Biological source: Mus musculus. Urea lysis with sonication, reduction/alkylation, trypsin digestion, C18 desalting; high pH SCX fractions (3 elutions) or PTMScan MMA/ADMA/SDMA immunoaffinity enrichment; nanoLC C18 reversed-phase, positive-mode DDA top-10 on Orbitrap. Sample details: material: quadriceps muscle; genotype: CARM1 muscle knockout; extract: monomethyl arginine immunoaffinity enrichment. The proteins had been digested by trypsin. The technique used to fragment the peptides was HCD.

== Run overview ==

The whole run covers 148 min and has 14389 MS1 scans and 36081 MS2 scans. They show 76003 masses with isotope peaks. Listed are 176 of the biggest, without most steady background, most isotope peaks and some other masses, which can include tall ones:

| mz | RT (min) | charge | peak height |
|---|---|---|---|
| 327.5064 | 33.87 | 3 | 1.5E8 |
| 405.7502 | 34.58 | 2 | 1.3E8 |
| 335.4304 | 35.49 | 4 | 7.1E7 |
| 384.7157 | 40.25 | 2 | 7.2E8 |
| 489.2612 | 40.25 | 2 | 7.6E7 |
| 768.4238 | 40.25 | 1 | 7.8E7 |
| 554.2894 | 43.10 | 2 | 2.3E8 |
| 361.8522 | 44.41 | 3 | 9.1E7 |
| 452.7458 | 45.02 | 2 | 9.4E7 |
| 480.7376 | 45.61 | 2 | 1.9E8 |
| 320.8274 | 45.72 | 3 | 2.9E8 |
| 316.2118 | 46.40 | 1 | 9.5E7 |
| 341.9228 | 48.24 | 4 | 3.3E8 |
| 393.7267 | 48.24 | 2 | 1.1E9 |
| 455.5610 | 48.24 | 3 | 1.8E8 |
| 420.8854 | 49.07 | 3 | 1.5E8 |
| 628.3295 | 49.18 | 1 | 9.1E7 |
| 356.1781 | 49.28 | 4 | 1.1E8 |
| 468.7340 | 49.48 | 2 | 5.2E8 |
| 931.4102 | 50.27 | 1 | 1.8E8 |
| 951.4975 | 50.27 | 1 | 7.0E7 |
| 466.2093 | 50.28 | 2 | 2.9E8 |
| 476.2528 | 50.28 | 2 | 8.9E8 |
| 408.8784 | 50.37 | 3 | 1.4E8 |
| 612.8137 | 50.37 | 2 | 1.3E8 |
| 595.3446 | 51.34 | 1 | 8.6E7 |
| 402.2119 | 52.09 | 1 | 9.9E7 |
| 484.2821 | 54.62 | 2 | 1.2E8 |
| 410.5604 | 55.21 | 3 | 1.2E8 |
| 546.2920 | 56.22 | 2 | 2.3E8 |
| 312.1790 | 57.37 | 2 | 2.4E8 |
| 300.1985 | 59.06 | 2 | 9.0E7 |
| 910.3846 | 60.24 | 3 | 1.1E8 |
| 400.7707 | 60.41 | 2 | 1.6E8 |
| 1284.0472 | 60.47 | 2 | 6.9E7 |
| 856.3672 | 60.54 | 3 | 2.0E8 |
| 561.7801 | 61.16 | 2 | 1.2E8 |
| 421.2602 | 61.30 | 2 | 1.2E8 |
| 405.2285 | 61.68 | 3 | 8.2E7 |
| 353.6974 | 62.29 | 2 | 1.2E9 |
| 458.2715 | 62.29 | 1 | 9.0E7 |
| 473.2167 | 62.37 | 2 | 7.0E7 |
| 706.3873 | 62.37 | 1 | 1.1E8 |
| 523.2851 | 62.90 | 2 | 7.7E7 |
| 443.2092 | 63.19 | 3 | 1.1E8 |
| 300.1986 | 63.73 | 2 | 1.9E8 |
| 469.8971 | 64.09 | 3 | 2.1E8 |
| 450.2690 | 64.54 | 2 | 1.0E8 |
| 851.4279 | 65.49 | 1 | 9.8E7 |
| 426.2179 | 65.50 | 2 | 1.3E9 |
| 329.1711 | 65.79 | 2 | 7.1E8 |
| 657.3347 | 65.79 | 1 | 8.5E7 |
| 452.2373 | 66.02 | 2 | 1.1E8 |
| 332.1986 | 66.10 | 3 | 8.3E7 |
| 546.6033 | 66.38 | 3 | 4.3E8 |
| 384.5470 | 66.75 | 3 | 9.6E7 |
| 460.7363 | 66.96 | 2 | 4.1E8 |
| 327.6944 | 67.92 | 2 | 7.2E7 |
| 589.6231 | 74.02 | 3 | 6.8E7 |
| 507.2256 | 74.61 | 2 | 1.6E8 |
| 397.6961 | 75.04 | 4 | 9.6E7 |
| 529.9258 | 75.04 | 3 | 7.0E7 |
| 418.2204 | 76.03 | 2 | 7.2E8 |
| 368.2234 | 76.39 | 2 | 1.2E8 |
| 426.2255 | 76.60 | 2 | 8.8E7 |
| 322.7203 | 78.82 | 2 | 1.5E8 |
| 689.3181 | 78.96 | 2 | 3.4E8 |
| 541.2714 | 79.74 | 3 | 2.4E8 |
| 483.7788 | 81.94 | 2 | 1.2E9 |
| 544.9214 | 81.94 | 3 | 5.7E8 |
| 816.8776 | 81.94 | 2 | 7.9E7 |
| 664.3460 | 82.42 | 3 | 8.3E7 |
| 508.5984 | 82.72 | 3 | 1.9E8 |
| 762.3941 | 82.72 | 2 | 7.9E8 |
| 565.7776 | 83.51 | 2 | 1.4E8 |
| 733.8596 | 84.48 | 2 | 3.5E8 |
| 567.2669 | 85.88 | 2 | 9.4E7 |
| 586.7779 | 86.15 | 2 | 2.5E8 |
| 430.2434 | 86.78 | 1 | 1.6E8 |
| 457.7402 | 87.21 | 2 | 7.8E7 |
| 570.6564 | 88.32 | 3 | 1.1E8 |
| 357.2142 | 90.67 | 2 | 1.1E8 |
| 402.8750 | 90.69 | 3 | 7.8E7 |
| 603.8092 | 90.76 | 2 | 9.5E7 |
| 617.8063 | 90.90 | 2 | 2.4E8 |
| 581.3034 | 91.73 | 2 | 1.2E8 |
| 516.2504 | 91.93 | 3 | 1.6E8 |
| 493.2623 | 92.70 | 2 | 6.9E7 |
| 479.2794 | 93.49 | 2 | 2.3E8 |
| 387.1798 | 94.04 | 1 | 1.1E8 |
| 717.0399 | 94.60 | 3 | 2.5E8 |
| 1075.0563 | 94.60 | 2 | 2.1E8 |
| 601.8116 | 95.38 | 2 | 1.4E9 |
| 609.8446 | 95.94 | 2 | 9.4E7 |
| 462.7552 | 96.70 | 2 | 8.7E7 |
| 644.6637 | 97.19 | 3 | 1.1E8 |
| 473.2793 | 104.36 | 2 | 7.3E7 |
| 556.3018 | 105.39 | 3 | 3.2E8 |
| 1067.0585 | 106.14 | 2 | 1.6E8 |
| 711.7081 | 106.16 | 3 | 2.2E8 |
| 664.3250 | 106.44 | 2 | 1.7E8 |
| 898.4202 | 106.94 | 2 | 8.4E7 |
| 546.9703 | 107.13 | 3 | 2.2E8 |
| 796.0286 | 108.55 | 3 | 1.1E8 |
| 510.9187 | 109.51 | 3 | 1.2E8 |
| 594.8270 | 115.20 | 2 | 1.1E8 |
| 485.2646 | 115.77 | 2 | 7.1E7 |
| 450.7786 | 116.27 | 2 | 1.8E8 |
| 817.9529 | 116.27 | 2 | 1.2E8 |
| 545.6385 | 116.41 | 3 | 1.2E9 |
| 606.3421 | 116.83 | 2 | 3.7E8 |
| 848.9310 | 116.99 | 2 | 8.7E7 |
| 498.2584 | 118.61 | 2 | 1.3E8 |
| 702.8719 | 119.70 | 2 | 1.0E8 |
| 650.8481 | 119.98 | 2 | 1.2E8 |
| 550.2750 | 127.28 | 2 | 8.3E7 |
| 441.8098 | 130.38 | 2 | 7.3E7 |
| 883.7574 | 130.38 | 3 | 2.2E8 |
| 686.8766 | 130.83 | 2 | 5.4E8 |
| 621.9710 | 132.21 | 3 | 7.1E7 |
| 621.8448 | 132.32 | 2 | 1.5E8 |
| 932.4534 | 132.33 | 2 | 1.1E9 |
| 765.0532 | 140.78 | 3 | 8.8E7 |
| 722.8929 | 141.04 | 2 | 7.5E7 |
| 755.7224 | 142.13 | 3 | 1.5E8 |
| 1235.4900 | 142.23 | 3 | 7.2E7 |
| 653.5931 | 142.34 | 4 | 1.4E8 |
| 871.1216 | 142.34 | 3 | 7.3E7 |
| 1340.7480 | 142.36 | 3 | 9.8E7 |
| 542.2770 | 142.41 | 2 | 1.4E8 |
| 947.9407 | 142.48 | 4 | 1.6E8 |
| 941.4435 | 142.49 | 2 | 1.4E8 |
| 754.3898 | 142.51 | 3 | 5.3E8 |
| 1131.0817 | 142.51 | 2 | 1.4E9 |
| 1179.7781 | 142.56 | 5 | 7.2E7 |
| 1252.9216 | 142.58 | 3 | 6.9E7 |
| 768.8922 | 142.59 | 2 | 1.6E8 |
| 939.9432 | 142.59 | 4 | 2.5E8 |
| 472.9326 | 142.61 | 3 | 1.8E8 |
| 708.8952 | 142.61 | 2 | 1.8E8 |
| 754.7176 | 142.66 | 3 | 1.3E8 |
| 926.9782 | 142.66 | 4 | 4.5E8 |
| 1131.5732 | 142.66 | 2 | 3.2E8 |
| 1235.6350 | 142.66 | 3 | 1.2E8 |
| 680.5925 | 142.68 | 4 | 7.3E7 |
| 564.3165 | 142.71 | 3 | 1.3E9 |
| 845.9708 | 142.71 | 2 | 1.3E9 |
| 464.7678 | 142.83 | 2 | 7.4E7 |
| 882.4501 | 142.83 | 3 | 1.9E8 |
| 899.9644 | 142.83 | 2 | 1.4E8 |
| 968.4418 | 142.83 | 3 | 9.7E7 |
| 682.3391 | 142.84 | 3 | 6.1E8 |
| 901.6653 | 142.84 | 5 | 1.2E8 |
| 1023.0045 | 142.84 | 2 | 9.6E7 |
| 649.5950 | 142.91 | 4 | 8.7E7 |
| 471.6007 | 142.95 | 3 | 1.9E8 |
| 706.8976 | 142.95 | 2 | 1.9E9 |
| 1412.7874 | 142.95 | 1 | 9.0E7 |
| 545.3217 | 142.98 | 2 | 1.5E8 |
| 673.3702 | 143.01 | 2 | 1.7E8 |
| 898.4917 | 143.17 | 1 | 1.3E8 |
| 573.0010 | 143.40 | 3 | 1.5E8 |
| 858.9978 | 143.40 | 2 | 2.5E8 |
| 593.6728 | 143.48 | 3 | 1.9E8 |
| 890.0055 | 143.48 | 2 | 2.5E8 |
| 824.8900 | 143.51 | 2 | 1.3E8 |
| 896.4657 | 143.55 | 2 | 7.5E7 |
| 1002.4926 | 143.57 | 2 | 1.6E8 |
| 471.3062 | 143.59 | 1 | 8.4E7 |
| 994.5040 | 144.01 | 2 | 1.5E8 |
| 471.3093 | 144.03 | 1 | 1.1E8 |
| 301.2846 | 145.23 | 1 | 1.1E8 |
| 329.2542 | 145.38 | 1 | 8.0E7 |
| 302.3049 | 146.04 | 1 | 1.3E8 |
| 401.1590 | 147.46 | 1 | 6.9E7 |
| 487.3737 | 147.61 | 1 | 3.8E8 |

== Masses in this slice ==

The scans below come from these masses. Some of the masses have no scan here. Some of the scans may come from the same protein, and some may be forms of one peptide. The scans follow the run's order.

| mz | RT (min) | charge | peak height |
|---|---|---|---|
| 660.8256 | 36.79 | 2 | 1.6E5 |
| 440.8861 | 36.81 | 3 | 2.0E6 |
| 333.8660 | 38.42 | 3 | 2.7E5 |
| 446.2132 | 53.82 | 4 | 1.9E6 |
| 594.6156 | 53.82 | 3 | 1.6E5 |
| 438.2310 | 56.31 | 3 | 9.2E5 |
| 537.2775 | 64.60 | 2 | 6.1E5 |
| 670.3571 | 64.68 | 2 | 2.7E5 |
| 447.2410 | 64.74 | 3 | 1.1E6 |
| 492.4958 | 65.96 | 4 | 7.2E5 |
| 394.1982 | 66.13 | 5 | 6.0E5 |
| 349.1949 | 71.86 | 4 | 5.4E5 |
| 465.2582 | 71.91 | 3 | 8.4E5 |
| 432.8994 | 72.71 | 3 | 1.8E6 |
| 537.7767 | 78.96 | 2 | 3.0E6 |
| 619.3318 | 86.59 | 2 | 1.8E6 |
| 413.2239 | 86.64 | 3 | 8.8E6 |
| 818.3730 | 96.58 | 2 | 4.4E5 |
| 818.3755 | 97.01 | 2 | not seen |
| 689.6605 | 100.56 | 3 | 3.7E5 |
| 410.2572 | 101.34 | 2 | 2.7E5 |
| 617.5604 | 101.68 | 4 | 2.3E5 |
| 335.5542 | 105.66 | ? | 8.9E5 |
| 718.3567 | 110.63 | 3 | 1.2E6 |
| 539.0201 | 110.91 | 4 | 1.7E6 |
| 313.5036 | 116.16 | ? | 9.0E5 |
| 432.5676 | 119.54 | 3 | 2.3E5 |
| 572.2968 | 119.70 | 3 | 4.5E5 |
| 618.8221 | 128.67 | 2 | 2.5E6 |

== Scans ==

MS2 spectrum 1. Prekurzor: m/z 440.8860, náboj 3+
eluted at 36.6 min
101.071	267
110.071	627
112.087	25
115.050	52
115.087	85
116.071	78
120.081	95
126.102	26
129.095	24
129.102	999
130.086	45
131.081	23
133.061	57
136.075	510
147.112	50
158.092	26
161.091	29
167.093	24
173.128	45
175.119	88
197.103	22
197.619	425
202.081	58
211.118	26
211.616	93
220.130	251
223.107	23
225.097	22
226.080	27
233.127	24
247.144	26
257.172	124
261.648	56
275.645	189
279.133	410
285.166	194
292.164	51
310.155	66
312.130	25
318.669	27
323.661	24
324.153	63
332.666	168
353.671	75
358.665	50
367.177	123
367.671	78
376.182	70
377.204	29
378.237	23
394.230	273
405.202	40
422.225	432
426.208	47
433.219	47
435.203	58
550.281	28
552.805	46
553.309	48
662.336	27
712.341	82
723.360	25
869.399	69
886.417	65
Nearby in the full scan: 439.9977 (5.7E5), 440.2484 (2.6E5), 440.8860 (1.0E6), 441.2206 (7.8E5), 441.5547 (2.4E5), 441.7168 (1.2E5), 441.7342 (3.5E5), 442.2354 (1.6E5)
Candidates, best first:
- R(me)GGHQNSYKPY 0.85
Source protein: Heterogeneous nuclear ribonucleoprotein D0 (Hnrnpd, Q60668)
Assignments:
y2 279.133
b3 285.166
b4 422.225
b4++ 211.616
b5 550.281
b5++ 275.645
b6++ 332.666
b7++ 376.182
b2-NH3 211.118
b4-NH3 405.202
b6-H2O++ 323.661
b6-NH3++ 324.153
b7-H2O++ 367.177
b7-NH3++ 367.671
a3 257.172
a4 394.230
internal GG 115.050
internal NS 202.081
internal YK 292.164
immonium Q 101.071
immonium H 110.071
immonium Y 136.075

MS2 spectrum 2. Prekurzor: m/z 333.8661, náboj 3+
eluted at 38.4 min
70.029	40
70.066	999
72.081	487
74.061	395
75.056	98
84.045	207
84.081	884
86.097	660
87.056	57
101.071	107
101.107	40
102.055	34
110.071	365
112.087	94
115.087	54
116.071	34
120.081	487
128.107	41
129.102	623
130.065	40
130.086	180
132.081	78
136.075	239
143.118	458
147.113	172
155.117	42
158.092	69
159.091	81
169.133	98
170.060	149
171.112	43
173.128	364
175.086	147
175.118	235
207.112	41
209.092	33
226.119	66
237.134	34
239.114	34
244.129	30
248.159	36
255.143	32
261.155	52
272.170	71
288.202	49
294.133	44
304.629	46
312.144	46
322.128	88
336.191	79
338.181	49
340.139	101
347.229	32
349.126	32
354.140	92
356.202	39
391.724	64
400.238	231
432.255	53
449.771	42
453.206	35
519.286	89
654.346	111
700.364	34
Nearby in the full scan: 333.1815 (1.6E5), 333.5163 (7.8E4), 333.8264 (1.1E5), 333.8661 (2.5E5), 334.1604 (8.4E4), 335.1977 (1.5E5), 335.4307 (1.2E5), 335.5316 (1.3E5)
Candidates, best first:
- TVKGWRPR 0.99
Source protein: U1 small nuclear ribonucleoprotein 70 kDa (Snrnp70, Q62376)
Assignments:
y1 175.118
y2 272.170
y5++ 336.191
y6++ 400.238
y7++ 449.771
y1-NH3 158.092
y2-NH3 255.143
y5-NH3 654.346
y6-NH3++ 391.724
b6-NH3++ 356.202
a1 74.061
a2 173.128
immonium P 70.066
immonium V 72.081
immonium K-NH3 84.081
immonium K 101.107
immonium R-NH3 112.087
immonium W 159.091

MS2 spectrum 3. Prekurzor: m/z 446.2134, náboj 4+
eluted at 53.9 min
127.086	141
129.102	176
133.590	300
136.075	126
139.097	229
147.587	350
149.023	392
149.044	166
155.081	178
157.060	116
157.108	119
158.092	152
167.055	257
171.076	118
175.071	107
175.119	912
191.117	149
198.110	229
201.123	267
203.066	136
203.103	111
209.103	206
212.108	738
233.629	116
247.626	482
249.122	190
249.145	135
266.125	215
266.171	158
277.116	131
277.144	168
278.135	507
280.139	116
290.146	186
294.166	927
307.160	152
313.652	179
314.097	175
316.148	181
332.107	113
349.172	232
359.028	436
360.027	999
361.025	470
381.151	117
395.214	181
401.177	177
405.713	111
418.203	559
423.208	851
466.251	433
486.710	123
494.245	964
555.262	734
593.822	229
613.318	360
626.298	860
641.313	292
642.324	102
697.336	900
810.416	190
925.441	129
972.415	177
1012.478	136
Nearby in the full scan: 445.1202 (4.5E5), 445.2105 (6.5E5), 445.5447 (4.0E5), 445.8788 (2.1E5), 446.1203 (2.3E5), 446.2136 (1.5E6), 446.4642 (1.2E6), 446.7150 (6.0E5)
Candidates, best first:
- RHEAFESDLAAHQDR 0.99
Source protein: Alpha-actinin-3 (Actn3, O88990)
Assignments:
y1 175.119
y2 290.146
y3 418.203
y4 555.262
y4++ 278.135
y5 626.298
y5++ 313.652
y6 697.336
y6++ 349.172
y7 810.416
y7++ 405.713
y8 925.441
y9 1012.478
b2 294.166
b2++ 147.587
b3 423.208
b3++ 212.108
b4 494.245
b4++ 247.626
b5 641.313
b8 972.415
b8++ 486.710
y1-H2O 157.108
y1-NH3 158.092
y3-NH3 401.177
b3-H2O++ 203.103
a2 266.171
a3 395.214
a4 466.251
a5 613.318
internal SD-CO 175.071
internal SD 203.066
internal AH 209.103
internal FE-CO 249.122
internal HQ 266.125
internal FE 277.116
internal AAH 280.139
internal ESD-H2O 314.097
internal SDL 316.148
internal ESD 332.107
internal HQD 381.151

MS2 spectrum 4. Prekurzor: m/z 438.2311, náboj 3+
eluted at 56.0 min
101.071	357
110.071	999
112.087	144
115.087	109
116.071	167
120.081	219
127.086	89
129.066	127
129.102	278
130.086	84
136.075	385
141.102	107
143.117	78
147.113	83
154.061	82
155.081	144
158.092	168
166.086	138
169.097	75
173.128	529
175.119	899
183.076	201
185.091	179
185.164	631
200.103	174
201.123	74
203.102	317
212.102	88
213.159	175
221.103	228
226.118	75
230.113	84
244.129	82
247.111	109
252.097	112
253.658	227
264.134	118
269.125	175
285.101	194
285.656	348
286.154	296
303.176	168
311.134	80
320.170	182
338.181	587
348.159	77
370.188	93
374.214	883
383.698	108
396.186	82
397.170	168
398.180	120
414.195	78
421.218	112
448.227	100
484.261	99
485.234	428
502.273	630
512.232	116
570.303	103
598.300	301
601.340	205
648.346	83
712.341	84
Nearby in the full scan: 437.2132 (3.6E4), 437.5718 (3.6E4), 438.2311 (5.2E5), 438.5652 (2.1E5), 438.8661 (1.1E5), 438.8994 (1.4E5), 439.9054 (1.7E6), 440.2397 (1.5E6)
Candidates, best first:
- SLHM(ox)INVQAQR 0.99
Source protein: Nebulin (Neb, A0A571BF46)
Assignments:
y1 175.119
y2 303.176
y3 374.214
y4 502.273
y5 601.340
b2 201.123
b3 338.181
b5 598.300
b6 712.341
y1-NH3 158.092
y2-NH3 286.154
y4-H2O 484.261
b3-H2O 320.170
b4-CH4SO 421.218
b6-CH4SO 648.346
b6-NH3++ 348.159
a2 173.128
a5 570.303
internal QA 200.103
internal HM(ox) 285.101
immonium Q 101.071
immonium H 110.071
immonium R-NH3 112.087

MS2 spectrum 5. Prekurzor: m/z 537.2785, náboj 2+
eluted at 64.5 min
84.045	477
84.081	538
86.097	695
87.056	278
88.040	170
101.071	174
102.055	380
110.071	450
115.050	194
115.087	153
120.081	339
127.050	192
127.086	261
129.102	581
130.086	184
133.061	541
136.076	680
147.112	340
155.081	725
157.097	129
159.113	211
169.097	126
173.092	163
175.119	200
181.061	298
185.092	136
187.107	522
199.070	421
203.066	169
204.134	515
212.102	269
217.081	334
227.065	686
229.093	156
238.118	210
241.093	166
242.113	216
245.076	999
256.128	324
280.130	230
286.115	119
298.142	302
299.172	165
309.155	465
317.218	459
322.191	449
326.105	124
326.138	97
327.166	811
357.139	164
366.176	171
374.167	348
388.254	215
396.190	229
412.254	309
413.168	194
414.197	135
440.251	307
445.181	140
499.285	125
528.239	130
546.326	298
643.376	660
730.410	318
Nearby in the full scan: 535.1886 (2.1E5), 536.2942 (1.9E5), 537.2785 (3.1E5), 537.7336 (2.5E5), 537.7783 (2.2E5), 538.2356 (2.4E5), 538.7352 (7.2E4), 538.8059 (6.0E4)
Candidates, best first:
- EDVSPGTAIGK 0.99
Source protein: Nebulin (Neb, A0A571BF46)
Assignments:
y1 147.112
y2 204.134
y3 317.218
y4 388.254
y6 546.326
y7 643.376
y7++ 322.191
y8 730.410
b2 245.076
y1-H2O 129.102
y1-NH3 130.086
y2-NH3 187.107
b2-H2O 227.065
b4-H2O 413.168
a1 102.055
a2 217.081
internal PGT-H2O 238.118
internal SPG 242.113
internal PGT 256.128
internal PGTA 327.166
internal PGTAI 440.251
immonium E-H2O 84.045
immonium K-NH3 84.081
immonium L/I 86.097
immonium D 88.040

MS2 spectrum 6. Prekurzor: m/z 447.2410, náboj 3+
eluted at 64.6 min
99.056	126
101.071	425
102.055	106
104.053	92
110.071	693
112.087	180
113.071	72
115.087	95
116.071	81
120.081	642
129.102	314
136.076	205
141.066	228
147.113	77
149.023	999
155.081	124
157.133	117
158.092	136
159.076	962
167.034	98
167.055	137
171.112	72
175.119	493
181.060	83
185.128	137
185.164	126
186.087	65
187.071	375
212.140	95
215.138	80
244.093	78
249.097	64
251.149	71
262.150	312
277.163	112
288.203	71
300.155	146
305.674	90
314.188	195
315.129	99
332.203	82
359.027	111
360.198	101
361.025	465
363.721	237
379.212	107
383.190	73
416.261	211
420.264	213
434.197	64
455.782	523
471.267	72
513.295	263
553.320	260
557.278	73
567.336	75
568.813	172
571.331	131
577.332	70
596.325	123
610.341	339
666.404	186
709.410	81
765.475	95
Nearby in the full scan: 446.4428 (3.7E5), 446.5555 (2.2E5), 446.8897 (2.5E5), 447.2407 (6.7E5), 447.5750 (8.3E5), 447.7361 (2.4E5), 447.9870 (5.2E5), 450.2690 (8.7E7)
Candidates, best first:
- DAQDALVPR(me)GQR 0.85
Source protein: Transcription elongation factor A protein-like 5 (Tceal5, Q8CCT4)
Assignments:
y1 175.119
y3 360.198
y5++ 314.188
y6++ 363.721
y7++ 420.264
y8++ 455.782
y9++ 513.295
b2 187.071
b3 315.129
y1-NH3 158.092
y5-NH3 610.341
y5-NH3++ 305.674
y6-NH3 709.410
y10-NH3++ 568.813
a2 159.076
internal DAL 300.155
immonium Q 101.071
immonium R-NH3 112.087

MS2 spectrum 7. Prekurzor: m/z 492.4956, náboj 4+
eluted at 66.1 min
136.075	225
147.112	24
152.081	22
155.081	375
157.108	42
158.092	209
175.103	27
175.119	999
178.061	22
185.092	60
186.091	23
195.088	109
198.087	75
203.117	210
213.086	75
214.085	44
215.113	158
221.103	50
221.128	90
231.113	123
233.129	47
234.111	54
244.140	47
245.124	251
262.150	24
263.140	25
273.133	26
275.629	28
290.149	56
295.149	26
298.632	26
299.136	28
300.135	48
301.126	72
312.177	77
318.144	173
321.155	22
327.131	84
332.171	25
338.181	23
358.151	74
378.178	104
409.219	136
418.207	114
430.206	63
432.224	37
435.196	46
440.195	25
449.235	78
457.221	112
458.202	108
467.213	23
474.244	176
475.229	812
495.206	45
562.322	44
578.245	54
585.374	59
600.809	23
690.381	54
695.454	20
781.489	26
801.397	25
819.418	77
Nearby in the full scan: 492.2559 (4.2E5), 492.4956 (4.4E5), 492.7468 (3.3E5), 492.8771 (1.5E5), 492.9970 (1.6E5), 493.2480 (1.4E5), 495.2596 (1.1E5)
Candidates, best first:
- GHYHTIPDNLEQLHHR 0.99
Source protein: Nebulin (Neb, A0A571BF46)
Assignments:
y1 175.119
y2 312.177
y3 449.235
y4 562.322
y5 690.381
y6 819.418
b2 195.088
b3 358.151
b4 495.206
b5++ 298.632
y1-H2O 157.108
y1-NH3 158.092
y2-NH3 295.149
b5-H2O 578.245
a4 467.213
internal PDN 327.131
immonium Y 136.075

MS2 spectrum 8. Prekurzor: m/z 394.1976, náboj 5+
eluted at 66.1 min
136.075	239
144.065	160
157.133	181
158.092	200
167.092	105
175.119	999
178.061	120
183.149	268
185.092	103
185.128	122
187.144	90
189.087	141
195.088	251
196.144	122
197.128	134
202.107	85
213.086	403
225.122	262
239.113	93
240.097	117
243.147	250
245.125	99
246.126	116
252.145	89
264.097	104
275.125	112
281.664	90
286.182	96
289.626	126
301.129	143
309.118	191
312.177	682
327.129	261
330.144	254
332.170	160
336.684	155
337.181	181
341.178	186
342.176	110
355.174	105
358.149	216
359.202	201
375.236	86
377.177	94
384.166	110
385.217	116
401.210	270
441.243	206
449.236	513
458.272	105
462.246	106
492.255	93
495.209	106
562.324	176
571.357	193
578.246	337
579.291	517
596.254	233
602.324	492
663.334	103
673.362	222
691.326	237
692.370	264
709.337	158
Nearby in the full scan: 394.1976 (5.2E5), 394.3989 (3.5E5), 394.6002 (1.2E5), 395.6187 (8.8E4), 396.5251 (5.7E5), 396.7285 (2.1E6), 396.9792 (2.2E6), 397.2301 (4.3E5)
The same neutral mass as scan 7, at another charge and at about the same time. Recurring here: that scan's b2, b3, b4, y1, y2, y3 and y4.
Candidates, best first:
- GHYHTIPDNLEQLHHR 0.99
Source protein: Nebulin (Neb, A0A571BF46)
Assignments:
y1 175.119
y2 312.177
y3 449.236
y3++ 225.122
y4 562.324
y4++ 281.664
b2 195.088
b3 358.149
b4 495.209
b5 596.254
b6 709.337
b6++ 355.174
y1-NH3 158.092
y5-NH3++ 337.181
y6-H2O++ 401.210
b5-H2O 578.246
b5-H2O++ 289.626
b6-H2O 691.326
a2 167.092
internal PD-CO 185.092
internal PD 213.086
internal HT 239.113
internal HH 275.125
internal HY 301.129
internal PDN 327.129
immonium Y 136.075

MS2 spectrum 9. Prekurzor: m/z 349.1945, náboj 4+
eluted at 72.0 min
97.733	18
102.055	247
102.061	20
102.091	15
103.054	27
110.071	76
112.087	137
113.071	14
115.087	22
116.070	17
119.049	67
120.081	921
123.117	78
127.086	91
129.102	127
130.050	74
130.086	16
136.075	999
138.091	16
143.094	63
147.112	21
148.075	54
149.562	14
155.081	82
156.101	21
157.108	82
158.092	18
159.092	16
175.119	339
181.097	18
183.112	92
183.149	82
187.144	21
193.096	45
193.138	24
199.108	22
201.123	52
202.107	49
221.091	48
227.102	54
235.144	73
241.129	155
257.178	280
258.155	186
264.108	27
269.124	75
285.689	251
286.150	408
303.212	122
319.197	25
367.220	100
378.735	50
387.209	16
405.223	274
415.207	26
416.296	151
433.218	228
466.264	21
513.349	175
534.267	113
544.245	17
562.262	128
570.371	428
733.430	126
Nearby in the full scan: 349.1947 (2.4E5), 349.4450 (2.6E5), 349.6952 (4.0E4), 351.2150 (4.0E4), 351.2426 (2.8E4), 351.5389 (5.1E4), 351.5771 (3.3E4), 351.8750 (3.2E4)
Candidates, best first:
- REFEVYGPIKR 0.99
Source protein: U1 small nuclear ribonucleoprotein 70 kDa (Snrnp70, Q62376)
Assignments:
y1 175.119
y2 303.212
y3 416.296
y4 513.349
y4++ 257.178
y5 570.371
y5++ 285.689
y6 733.430
y6++ 367.220
b2 286.150
b3 433.218
b4 562.262
y1-H2O 157.108
y1-NH3 158.092
b2-NH3 269.124
b3-H2O 415.207
b4-H2O 544.245
a2 258.155
a3 405.223
a4 534.267
internal GP-CO 127.086
internal GP 155.081
internal YG-CO 193.096
internal YG 221.091
immonium E 102.055
immonium R-NH3 112.087
immonium F 120.081
immonium Y 136.075

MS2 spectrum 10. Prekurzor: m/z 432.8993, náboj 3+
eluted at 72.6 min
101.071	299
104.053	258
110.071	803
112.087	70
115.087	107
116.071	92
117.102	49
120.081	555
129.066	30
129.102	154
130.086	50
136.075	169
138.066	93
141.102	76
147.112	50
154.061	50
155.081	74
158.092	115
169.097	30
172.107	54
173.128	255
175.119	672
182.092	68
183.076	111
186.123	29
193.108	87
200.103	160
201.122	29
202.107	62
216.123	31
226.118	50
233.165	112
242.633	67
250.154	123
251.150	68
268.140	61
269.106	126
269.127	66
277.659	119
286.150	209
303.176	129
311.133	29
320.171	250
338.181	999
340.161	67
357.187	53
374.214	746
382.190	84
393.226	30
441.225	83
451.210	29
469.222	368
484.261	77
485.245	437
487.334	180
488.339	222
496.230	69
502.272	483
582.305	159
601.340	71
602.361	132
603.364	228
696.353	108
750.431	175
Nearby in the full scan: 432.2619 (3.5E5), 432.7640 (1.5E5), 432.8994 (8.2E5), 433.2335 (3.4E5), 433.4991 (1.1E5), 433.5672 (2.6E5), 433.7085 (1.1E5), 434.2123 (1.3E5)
Against scan 4, this peptide measures about 16.00 Da lighter. Shared peaks include scan 4's b2, b3, y1, y2, y3, y4 and y5. Moved by the same mass: that scan's b5 to 582.305, b6 to 696.353.
Candidates, best first:
- SLHMINVQAQR 0.99
Source protein: Nebulin (Neb, A0A571BF46)
Assignments:
y1 175.119
y2 303.176
y3 374.214
y4 502.272
y5 601.340
b2 201.122
b3 338.181
b4 469.222
b5 582.305
b6 696.353
y1-NH3 158.092
y2-NH3 286.150
y3-NH3 357.187
y4-H2O 484.261
y4-NH3 485.245
b3-H2O 320.171
b4-H2O 451.210
b6-NH3++ 340.161
a2 173.128
a4 441.225
internal QA-CO 172.107
internal QA 200.103
internal LH 251.150
internal HM 269.106
internal LHM 382.190
internal HMIN 496.230
immonium Q 101.071
immonium M 104.053
immonium H 110.071
immonium R-NH3 112.087

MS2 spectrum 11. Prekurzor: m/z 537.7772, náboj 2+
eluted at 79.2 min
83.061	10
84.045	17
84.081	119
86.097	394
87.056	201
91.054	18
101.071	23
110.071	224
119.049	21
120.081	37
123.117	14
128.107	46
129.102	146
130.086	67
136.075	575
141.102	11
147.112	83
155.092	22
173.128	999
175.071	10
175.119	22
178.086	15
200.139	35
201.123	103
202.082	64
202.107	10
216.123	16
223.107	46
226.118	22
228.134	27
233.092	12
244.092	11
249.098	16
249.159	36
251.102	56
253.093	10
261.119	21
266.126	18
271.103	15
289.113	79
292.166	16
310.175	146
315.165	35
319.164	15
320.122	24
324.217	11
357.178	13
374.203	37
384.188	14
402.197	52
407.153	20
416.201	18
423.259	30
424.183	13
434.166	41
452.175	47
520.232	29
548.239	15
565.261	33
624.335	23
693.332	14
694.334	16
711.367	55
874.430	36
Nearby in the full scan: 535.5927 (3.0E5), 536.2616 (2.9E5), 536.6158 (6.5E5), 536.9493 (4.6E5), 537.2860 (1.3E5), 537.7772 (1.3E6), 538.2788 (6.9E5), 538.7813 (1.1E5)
Candidates, best first:
- SLYSSNIYK 0.99
Source protein: Nebulin (Neb, A0A571BF46)
Assignments:
y1 147.112
y2 310.175
y3 423.259
y5 624.335
y6 711.367
y7 874.430
b2 201.123
y1-H2O 129.102
y1-NH3 130.086
y2-H2O 292.166
y6-NH3 694.334
a2 173.128
internal SS 175.071
internal NI-CO 200.139
internal SN 202.082
internal YS-CO 223.107
internal NI 228.134
internal YS-H2O 233.092
internal YS 251.102
internal SSN-H2O 271.103
internal SSN 289.113
internal SNI 315.165
internal SSNI 402.197
internal YSSN 452.175
immonium K-NH3 84.081
immonium L/I 86.097
immonium N 87.056
immonium Y 136.075

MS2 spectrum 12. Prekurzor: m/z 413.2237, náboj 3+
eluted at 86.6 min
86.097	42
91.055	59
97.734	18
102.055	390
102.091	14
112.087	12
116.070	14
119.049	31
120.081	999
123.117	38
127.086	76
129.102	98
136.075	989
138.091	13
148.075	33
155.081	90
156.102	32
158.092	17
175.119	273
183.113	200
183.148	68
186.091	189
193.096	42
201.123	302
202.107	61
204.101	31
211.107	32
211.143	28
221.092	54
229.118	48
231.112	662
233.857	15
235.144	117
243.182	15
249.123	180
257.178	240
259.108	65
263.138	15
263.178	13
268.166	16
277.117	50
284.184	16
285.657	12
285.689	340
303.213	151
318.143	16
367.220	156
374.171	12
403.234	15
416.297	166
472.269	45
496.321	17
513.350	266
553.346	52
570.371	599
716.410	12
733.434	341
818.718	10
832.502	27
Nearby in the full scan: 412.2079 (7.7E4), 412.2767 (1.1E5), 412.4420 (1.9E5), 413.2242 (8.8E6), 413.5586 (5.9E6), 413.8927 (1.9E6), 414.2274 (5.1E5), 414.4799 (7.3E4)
Relative to scan 9, the neutral mass is about 156.10 Da lighter. The peaks in common include that scan's y2, y3, y4, y4++, y5, y5++, y6 and y6++. Moved by the same mass: scan 9's b3 to 277.117 (b2 here).
Candidates, best first:
- EFEVYGPIKR 0.99
Source protein: U1 small nuclear ribonucleoprotein 70 kDa (Snrnp70, Q62376)
Assignments:
y1 175.119
y2 303.213
y3 416.297
y4 513.350
y4++ 257.178
y5 570.371
y5++ 285.689
y6 733.434
y6++ 367.220
y7 832.502
b2 277.117
y1-NH3 158.092
y4-NH3 496.321
y5-NH3 553.346
y6-NH3 716.410
y8-H2O++ 472.269
b2-H2O 259.108
a1 102.055
a2 249.123
internal GP-CO 127.086
internal GP 155.081
internal PI-CO 183.148
internal YG-CO 193.096
internal EV-CO 201.123
internal EV-H2O 211.107
internal PI 211.143
internal YG 221.092
internal EV 229.118
internal VY-CO 235.144
internal VY 263.138
internal GPI 268.166
internal YGP 318.143
immonium L/I 86.097
immonium R-NH3 112.087
immonium F 120.081
immonium Y 136.075

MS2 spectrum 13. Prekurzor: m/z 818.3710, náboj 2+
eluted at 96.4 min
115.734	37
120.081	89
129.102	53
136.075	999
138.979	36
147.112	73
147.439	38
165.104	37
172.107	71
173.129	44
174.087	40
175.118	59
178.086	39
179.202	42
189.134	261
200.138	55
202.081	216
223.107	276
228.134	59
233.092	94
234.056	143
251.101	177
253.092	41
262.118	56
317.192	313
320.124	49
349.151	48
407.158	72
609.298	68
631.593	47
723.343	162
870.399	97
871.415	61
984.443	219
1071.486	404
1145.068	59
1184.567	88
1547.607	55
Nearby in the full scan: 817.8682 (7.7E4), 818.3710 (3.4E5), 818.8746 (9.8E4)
Candidates, best first:
- YSSNLSNFNYEQR(me) 0.85
Source protein: Apoptosis inhibitor 5 (Api5, Q3UYQ4)
Assignments:
y1 189.134
y2 317.192
y4 609.298
y5 723.343
y6 870.399
y7 984.443
y8 1071.486
y9 1184.567
b2 251.101
y1-NH3 172.107
b2-H2O 233.092
b3-H2O 320.124
a2 223.107
internal SN-CO 174.087
internal NL-CO 200.138
internal SN 202.081
internal NL 228.134
internal NF 262.118
internal SNF 349.151
internal NYE 407.158
immonium F 120.081
immonium Y 136.075

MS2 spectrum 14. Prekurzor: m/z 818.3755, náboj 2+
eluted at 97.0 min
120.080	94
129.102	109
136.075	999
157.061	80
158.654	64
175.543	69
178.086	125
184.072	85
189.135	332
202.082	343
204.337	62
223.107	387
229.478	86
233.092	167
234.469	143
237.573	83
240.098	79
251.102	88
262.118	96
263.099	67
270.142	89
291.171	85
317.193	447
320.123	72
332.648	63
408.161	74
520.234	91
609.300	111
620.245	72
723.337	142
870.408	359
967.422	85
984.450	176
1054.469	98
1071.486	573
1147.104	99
Same precursor as scan 13. Recurring here: that scan's b2, y1, y2, y4, y5, y6, y7 and y8.
Candidates, best first:
- YSSNLSNFNYEQR(me) 0.90
Source protein: Apoptosis inhibitor 5 (Api5, Q3UYQ4)
Assignments:
y1 189.135
y2 317.193
y4 609.300
y5 723.337
y6 870.408
y7 984.450
y8 1071.486
b2 251.102
y7-NH3 967.422
y8-NH3 1054.469
b2-H2O 233.092
b3-H2O 320.123
a2 223.107
internal SN-H2O 184.072
internal SN 202.082
internal NF 262.118
immonium F 120.080
immonium Y 136.075

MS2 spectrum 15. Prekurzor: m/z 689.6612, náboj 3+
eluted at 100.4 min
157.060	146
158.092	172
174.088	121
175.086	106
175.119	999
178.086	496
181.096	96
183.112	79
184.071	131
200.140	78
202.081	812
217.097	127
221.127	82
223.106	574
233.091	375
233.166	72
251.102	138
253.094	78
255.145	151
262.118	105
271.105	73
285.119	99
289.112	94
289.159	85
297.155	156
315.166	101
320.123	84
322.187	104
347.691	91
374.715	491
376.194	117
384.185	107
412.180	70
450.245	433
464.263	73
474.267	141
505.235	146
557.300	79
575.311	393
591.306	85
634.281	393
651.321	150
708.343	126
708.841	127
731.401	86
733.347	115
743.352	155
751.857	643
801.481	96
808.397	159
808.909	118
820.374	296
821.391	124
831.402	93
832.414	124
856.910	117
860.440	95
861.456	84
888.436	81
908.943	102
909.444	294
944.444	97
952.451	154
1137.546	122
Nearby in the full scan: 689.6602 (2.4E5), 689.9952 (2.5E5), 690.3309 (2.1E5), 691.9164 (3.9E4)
Candidates, best first:
- YSSNLSNFNYEQR(me)GAFR 0.80
Source protein: Apoptosis inhibitor 5 (Api5, Q3UYQ4), if the peptide is right
Assignments:
y1 175.119
y2 322.187
y4 450.245
y6++ 374.715
y10++ 651.321
y11++ 708.343
y12++ 751.857
y13++ 808.397
y15++ 908.943
y16++ 952.451
b2 251.102
y1-NH3 158.092
y3-NH3 376.194
y7-NH3 860.440
y9-NH3 1137.546
y12-NH3++ 743.352
y14-NH3++ 856.910
b2-H2O 233.091
b3-H2O 320.123
b6-H2O 634.281
a2 223.106
internal SN-CO 174.088
internal SN-H2O 184.071
internal SN 202.081
internal NF 262.118
internal SSN-H2O 271.105
internal SSN 289.112
internal SNL-H2O 297.155
internal SNL 315.166
y11++ iso1 708.841

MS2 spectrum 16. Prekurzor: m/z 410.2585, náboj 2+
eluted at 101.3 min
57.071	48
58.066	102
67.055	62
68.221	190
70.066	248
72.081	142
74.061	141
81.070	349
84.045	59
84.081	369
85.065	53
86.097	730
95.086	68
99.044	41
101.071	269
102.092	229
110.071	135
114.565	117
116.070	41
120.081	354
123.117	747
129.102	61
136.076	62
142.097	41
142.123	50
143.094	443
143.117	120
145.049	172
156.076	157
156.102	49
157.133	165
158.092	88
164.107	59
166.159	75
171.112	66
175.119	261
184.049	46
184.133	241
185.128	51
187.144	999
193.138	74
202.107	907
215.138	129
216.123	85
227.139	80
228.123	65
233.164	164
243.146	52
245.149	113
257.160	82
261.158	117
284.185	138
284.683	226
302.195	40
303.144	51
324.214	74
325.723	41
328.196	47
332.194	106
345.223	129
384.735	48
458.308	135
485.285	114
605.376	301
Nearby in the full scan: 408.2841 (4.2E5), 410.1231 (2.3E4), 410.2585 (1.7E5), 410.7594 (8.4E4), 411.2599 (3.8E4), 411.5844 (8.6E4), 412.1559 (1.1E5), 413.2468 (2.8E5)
Candidates, best first:
- TLFLAVR 0.98
Source protein: Activator of 90 kDa heat shock protein ATPase homolog 1 (Ahsa1, Q8BK64)
Assignments:
y1 175.119
y3 345.223
y4 458.308
y5 605.376
b2 215.138
y1-NH3 158.092
y2-NH3 257.160
y3-NH3 328.196
a1 74.061
a2 187.144
internal FLA 332.194
immonium V 72.081
immonium L/I 86.097
immonium F 120.081

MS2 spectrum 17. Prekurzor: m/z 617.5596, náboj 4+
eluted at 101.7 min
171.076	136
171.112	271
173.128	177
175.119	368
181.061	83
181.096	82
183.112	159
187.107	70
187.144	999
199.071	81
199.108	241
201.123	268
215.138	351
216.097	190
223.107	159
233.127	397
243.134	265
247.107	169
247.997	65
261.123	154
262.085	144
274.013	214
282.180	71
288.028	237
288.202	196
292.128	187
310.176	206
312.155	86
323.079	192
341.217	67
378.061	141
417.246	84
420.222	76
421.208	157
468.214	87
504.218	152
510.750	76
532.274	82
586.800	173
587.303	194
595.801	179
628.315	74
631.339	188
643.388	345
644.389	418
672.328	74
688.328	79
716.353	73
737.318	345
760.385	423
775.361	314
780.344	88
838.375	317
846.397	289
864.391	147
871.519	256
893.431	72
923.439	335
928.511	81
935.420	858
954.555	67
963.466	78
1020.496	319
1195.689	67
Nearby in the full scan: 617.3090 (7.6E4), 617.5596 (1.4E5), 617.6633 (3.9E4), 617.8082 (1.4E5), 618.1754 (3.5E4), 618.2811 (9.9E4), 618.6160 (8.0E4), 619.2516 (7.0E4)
Candidates, best first:
- ESLIM(ox)HHVLNTSQLASSYQYK at M+2 0.90
Source protein: Nebulin (Neb, A0A571BF46)
Assignments:
y2 310.176
y5 688.328
y6 775.361
y7 846.397
b8 963.466
b10++ 595.801
y3-H2O 420.222
y3-NH3 421.208
b2-H2O 199.071
b3-H2O 312.155
b10-H2O++ 586.800
b10-H2O++ iso1 587.303

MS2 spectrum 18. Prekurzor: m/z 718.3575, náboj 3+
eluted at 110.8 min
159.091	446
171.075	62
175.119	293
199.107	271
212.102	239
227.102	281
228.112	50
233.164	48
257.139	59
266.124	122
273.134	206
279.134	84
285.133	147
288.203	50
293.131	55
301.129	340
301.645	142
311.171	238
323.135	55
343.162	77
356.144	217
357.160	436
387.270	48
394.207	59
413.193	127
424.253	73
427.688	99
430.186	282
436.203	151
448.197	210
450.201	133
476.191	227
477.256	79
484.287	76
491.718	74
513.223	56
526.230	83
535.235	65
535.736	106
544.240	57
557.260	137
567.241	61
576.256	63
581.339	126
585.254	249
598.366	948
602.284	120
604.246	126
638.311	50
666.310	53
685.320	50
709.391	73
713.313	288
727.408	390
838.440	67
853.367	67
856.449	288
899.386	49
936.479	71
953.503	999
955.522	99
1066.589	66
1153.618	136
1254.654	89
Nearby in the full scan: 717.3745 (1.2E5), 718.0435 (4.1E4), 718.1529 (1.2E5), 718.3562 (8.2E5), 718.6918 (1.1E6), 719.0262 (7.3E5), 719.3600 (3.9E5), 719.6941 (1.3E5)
Candidates, best first:
- HYFHQWTSLPEEPNVIR 0.99
Source protein: Nebulin (Neb, A0A571BF46)
Assignments:
y1 175.119
y2 288.203
y3 387.270
y5 598.366
y6 727.408
y7 856.449
y8 953.503
y8++ 477.256
y9 1066.589
y10 1153.618
b2 301.129
b3 448.197
b4 585.254
b4++ 293.131
b5 713.313
b5++ 357.160
b6 899.386
b6++ 450.201
b8++ 544.240
y4-NH3 484.287
y5-NH3 581.339
y6-H2O 709.391
y7-H2O 838.440
y8-NH3 936.479
b3-H2O 430.186
b4-H2O 567.241
b7-H2O++ 491.718
b8-H2O++ 535.235
a2 273.134
a4 557.260
a5 685.320
internal PE-CO 199.107
internal PN 212.102
internal PE 227.102
internal FH-CO 257.139
internal HQ 266.124
internal FH 285.133
internal PNV 311.171
internal PEE 356.144
internal FHQ 413.193
internal PNVI 424.253
internal YFHQ 576.256
internal PEEPNV 666.310
immonium W 159.091

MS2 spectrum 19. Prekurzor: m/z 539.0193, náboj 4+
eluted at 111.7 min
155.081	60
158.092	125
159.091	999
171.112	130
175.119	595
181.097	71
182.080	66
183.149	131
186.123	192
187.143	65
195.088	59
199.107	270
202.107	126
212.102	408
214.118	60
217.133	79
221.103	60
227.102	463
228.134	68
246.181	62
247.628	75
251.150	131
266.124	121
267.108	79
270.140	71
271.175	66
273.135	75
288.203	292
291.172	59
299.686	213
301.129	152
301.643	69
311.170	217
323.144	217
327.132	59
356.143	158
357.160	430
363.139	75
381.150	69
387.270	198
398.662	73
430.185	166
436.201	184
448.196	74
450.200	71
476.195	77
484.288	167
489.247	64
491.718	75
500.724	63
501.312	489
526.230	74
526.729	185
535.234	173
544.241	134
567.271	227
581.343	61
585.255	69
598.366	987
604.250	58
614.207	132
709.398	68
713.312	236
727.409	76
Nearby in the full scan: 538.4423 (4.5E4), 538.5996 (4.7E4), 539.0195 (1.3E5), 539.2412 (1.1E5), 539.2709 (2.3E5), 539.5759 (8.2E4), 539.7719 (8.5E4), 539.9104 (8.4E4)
Same neutral mass as scan 18, in a different charge state. The peaks in common include scan 18's b5++, b6++, b8++, y1, y2, y3, y5 and y6.
Candidates, best first:
- HYFHQWTSLPEEPNVIR 0.99
Source protein: Nebulin (Neb, A0A571BF46)
Assignments:
y1 175.119
y2 288.203
y3 387.270
y4 501.312
y5 598.366
y5++ 299.686
y6 727.409
b2 301.129
b3 448.196
b4 585.255
b5 713.312
b5++ 357.160
b6++ 450.200
b7++ 500.724
b8++ 544.241
y1-NH3 158.092
y2-NH3 271.175
y4-NH3 484.288
y5-NH3 581.343
y5-NH3++ 291.172
y6-H2O 709.398
b3-H2O 430.185
b7-H2O++ 491.718
b8-H2O++ 535.234
a2 273.135
internal NV-CO 186.123
internal PE-CO 199.107
internal PN 212.102
internal NV 214.118
internal PE 227.102
internal HQ 266.124
internal PNV 311.170
internal PEE 356.143
immonium W 159.091

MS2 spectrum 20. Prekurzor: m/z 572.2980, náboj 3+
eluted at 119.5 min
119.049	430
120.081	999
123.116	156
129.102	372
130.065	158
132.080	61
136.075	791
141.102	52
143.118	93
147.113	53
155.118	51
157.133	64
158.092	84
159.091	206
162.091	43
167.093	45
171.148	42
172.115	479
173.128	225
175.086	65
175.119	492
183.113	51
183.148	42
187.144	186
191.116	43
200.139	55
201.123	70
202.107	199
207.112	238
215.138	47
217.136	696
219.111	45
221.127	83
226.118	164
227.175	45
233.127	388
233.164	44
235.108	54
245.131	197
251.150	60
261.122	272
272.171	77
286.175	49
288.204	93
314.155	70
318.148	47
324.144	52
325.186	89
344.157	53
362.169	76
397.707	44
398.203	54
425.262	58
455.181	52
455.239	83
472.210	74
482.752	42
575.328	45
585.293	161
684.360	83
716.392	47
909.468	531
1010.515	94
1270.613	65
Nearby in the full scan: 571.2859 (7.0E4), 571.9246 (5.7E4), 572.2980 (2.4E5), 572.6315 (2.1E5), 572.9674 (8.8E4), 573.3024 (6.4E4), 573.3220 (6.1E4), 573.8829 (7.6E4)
Candidates, best first:
- MISLPYTPQVLHC(cam)R 0.99
Source protein: Nebulin (Neb, A0A571BF46)
Assignments:
y1 175.119
y3 472.210
y4 585.293
y5 684.360
y7 909.468
y7++ 455.239
y8 1010.515
y10 1270.613
b2 245.131
y1-NH3 158.092
y3-NH3 455.181
y6-NH3++ 398.203
b3-H2O 314.155
a2 217.136
internal PQV 325.186
internal PYT-H2O 344.157
internal PYT 362.169
internal PQVLH 575.328
immonium Y 136.075

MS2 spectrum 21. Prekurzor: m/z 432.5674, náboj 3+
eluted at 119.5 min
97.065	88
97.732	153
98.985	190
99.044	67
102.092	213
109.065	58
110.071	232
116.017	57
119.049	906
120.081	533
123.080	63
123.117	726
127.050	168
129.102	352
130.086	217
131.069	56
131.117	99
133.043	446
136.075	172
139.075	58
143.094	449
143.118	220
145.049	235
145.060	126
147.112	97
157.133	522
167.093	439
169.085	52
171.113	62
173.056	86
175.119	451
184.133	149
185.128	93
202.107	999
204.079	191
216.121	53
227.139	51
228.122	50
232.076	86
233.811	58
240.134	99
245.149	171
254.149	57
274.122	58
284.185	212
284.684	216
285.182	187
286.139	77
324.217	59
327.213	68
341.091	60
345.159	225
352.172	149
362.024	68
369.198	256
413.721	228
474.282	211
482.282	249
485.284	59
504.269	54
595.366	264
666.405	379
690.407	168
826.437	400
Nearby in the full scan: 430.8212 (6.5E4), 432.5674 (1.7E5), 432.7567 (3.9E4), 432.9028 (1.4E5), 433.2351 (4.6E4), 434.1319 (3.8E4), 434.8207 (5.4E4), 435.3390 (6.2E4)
Candidates, best first:
- DGLALC(cam)ALIH(cam)R 0.90
Source protein: Alpha-actinin-3 (Actn3, O88990)
Assignments:
y1 175.119
y2 369.198
y3 482.282
y4 595.366
y5 666.405
y6 826.437
y6++ 413.721
b2 173.056
b3 286.139
y2-NH3 352.172
a2 145.060
internal ALC(cam) 345.159
immonium H 110.071
immonium C(cam) 133.043

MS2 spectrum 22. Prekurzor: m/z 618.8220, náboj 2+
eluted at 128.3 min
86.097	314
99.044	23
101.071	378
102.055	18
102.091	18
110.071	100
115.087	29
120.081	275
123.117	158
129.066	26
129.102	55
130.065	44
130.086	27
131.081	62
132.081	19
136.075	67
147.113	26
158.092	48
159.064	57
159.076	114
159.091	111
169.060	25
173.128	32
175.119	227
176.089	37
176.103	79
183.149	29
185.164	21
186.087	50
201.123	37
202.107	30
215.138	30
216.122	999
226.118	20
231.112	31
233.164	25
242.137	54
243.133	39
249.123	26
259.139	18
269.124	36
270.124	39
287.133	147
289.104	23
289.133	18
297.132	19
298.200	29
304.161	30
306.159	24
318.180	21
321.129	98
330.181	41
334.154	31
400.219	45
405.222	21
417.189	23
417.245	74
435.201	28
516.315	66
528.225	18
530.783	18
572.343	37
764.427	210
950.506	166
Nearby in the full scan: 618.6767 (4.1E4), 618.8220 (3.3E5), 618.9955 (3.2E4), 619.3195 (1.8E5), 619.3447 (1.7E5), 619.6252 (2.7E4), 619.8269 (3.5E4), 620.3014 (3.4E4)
Candidates, best first:
- TGQWFTVLER 0.99
Source protein: Myosin-binding protein H (Mybph, P70402)
Assignments:
y1 175.119
y2 304.161
y3 417.245
y4 516.315
y6 764.427
y7 950.506
b2 159.076
b3 287.133
y1-NH3 158.092
y3-NH3 400.219
y8-H2O++ 530.783
b3-H2O 269.124
a2 131.081
a3 259.139
internal WFT-H2O 417.189
internal WFT 435.201
immonium L/I 86.097
immonium Q 101.071
immonium E 102.055
immonium F 120.081
immonium W 159.091

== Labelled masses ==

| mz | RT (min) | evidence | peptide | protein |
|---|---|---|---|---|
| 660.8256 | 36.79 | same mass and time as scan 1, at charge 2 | R(me)GGHQNSYKPY | Hnrnpd |
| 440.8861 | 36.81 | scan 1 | R(me)GGHQNSYKPY | Hnrnpd |
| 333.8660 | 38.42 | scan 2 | TVKGWRPR | Snrnp70 |
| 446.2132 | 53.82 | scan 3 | RHEAFESDLAAHQDR | Actn3 |
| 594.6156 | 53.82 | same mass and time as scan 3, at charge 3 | RHEAFESDLAAHQDR | Actn3 |
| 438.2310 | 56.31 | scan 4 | SLHM(ox)INVQAQR | Neb |
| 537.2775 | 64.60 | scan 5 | EDVSPGTAIGK | Neb |
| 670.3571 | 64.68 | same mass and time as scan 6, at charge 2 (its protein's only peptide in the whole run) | DAQDALVPR(me)GQR | Tceal5 (rests on one peptide) |
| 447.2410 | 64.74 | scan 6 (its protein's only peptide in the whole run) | DAQDALVPR(me)GQR | Tceal5 (rests on one peptide) |
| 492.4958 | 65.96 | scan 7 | GHYHTIPDNLEQLHHR | Neb |
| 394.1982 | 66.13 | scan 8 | GHYHTIPDNLEQLHHR | Neb |
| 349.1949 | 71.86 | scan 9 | REFEVYGPIKR | Snrnp70 |
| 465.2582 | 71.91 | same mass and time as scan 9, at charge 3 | REFEVYGPIKR | Snrnp70 |
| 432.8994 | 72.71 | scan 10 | SLHMINVQAQR | Neb |
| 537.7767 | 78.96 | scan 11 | SLYSSNIYK | Neb |
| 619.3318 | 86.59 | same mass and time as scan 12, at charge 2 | EFEVYGPIKR | Snrnp70 |
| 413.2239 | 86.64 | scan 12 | EFEVYGPIKR | Snrnp70 |
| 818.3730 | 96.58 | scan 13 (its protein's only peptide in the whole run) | YSSNLSNFNYEQR(me) | Api5 (rests on one peptide) |
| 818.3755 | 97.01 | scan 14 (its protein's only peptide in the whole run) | YSSNLSNFNYEQR(me) | Api5 (rests on one peptide) |
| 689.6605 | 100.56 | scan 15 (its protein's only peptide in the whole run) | YSSNLSNFNYEQR(me)GAFR (uncertain) | Api5, if the peptide is right (rests on one peptide) |
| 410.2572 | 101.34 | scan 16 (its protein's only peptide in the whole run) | TLFLAVR | Ahsa1 (rests on one peptide) |
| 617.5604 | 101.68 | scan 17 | ESLIM(ox)HHVLNTSQLASSYQYK at M+2 | Neb |
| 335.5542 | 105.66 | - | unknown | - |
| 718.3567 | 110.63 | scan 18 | HYFHQWTSLPEEPNVIR | Neb |
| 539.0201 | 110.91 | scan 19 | HYFHQWTSLPEEPNVIR | Neb |
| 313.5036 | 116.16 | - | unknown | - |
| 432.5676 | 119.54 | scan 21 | DGLALC(cam)ALIH(cam)R | Actn3 |
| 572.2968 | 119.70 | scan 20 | MISLPYTPQVLHC(cam)R | Neb |
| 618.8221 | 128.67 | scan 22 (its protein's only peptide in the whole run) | TGQWFTVLER | Mybph (rests on one peptide) |

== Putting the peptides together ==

- Scans 2, 9 and 12: 3 peptides of U1 small nuclear ribonucleoprotein 70 kDa (Snrnp70, Q62376). These scans cover residues 121-131 and 183-190 of its 448 residues.
- Scans 3 and 21: 2 peptides of Alpha-actinin-3 (Actn3, O88990). These scans cover residues 188-198 and 449-463 of its 900 residues.
- Scans 4, 5, 7, 8, 10, 11, 17, 18, 19 and 20: 7 peptides of Nebulin (Neb, A0A571BF46). These scans cover residues 5294-5310, 5421-5429, 5791-5804, 6572-6592, 6600-6615, 6880-6890 and 7339-7349 of its 7488 residues.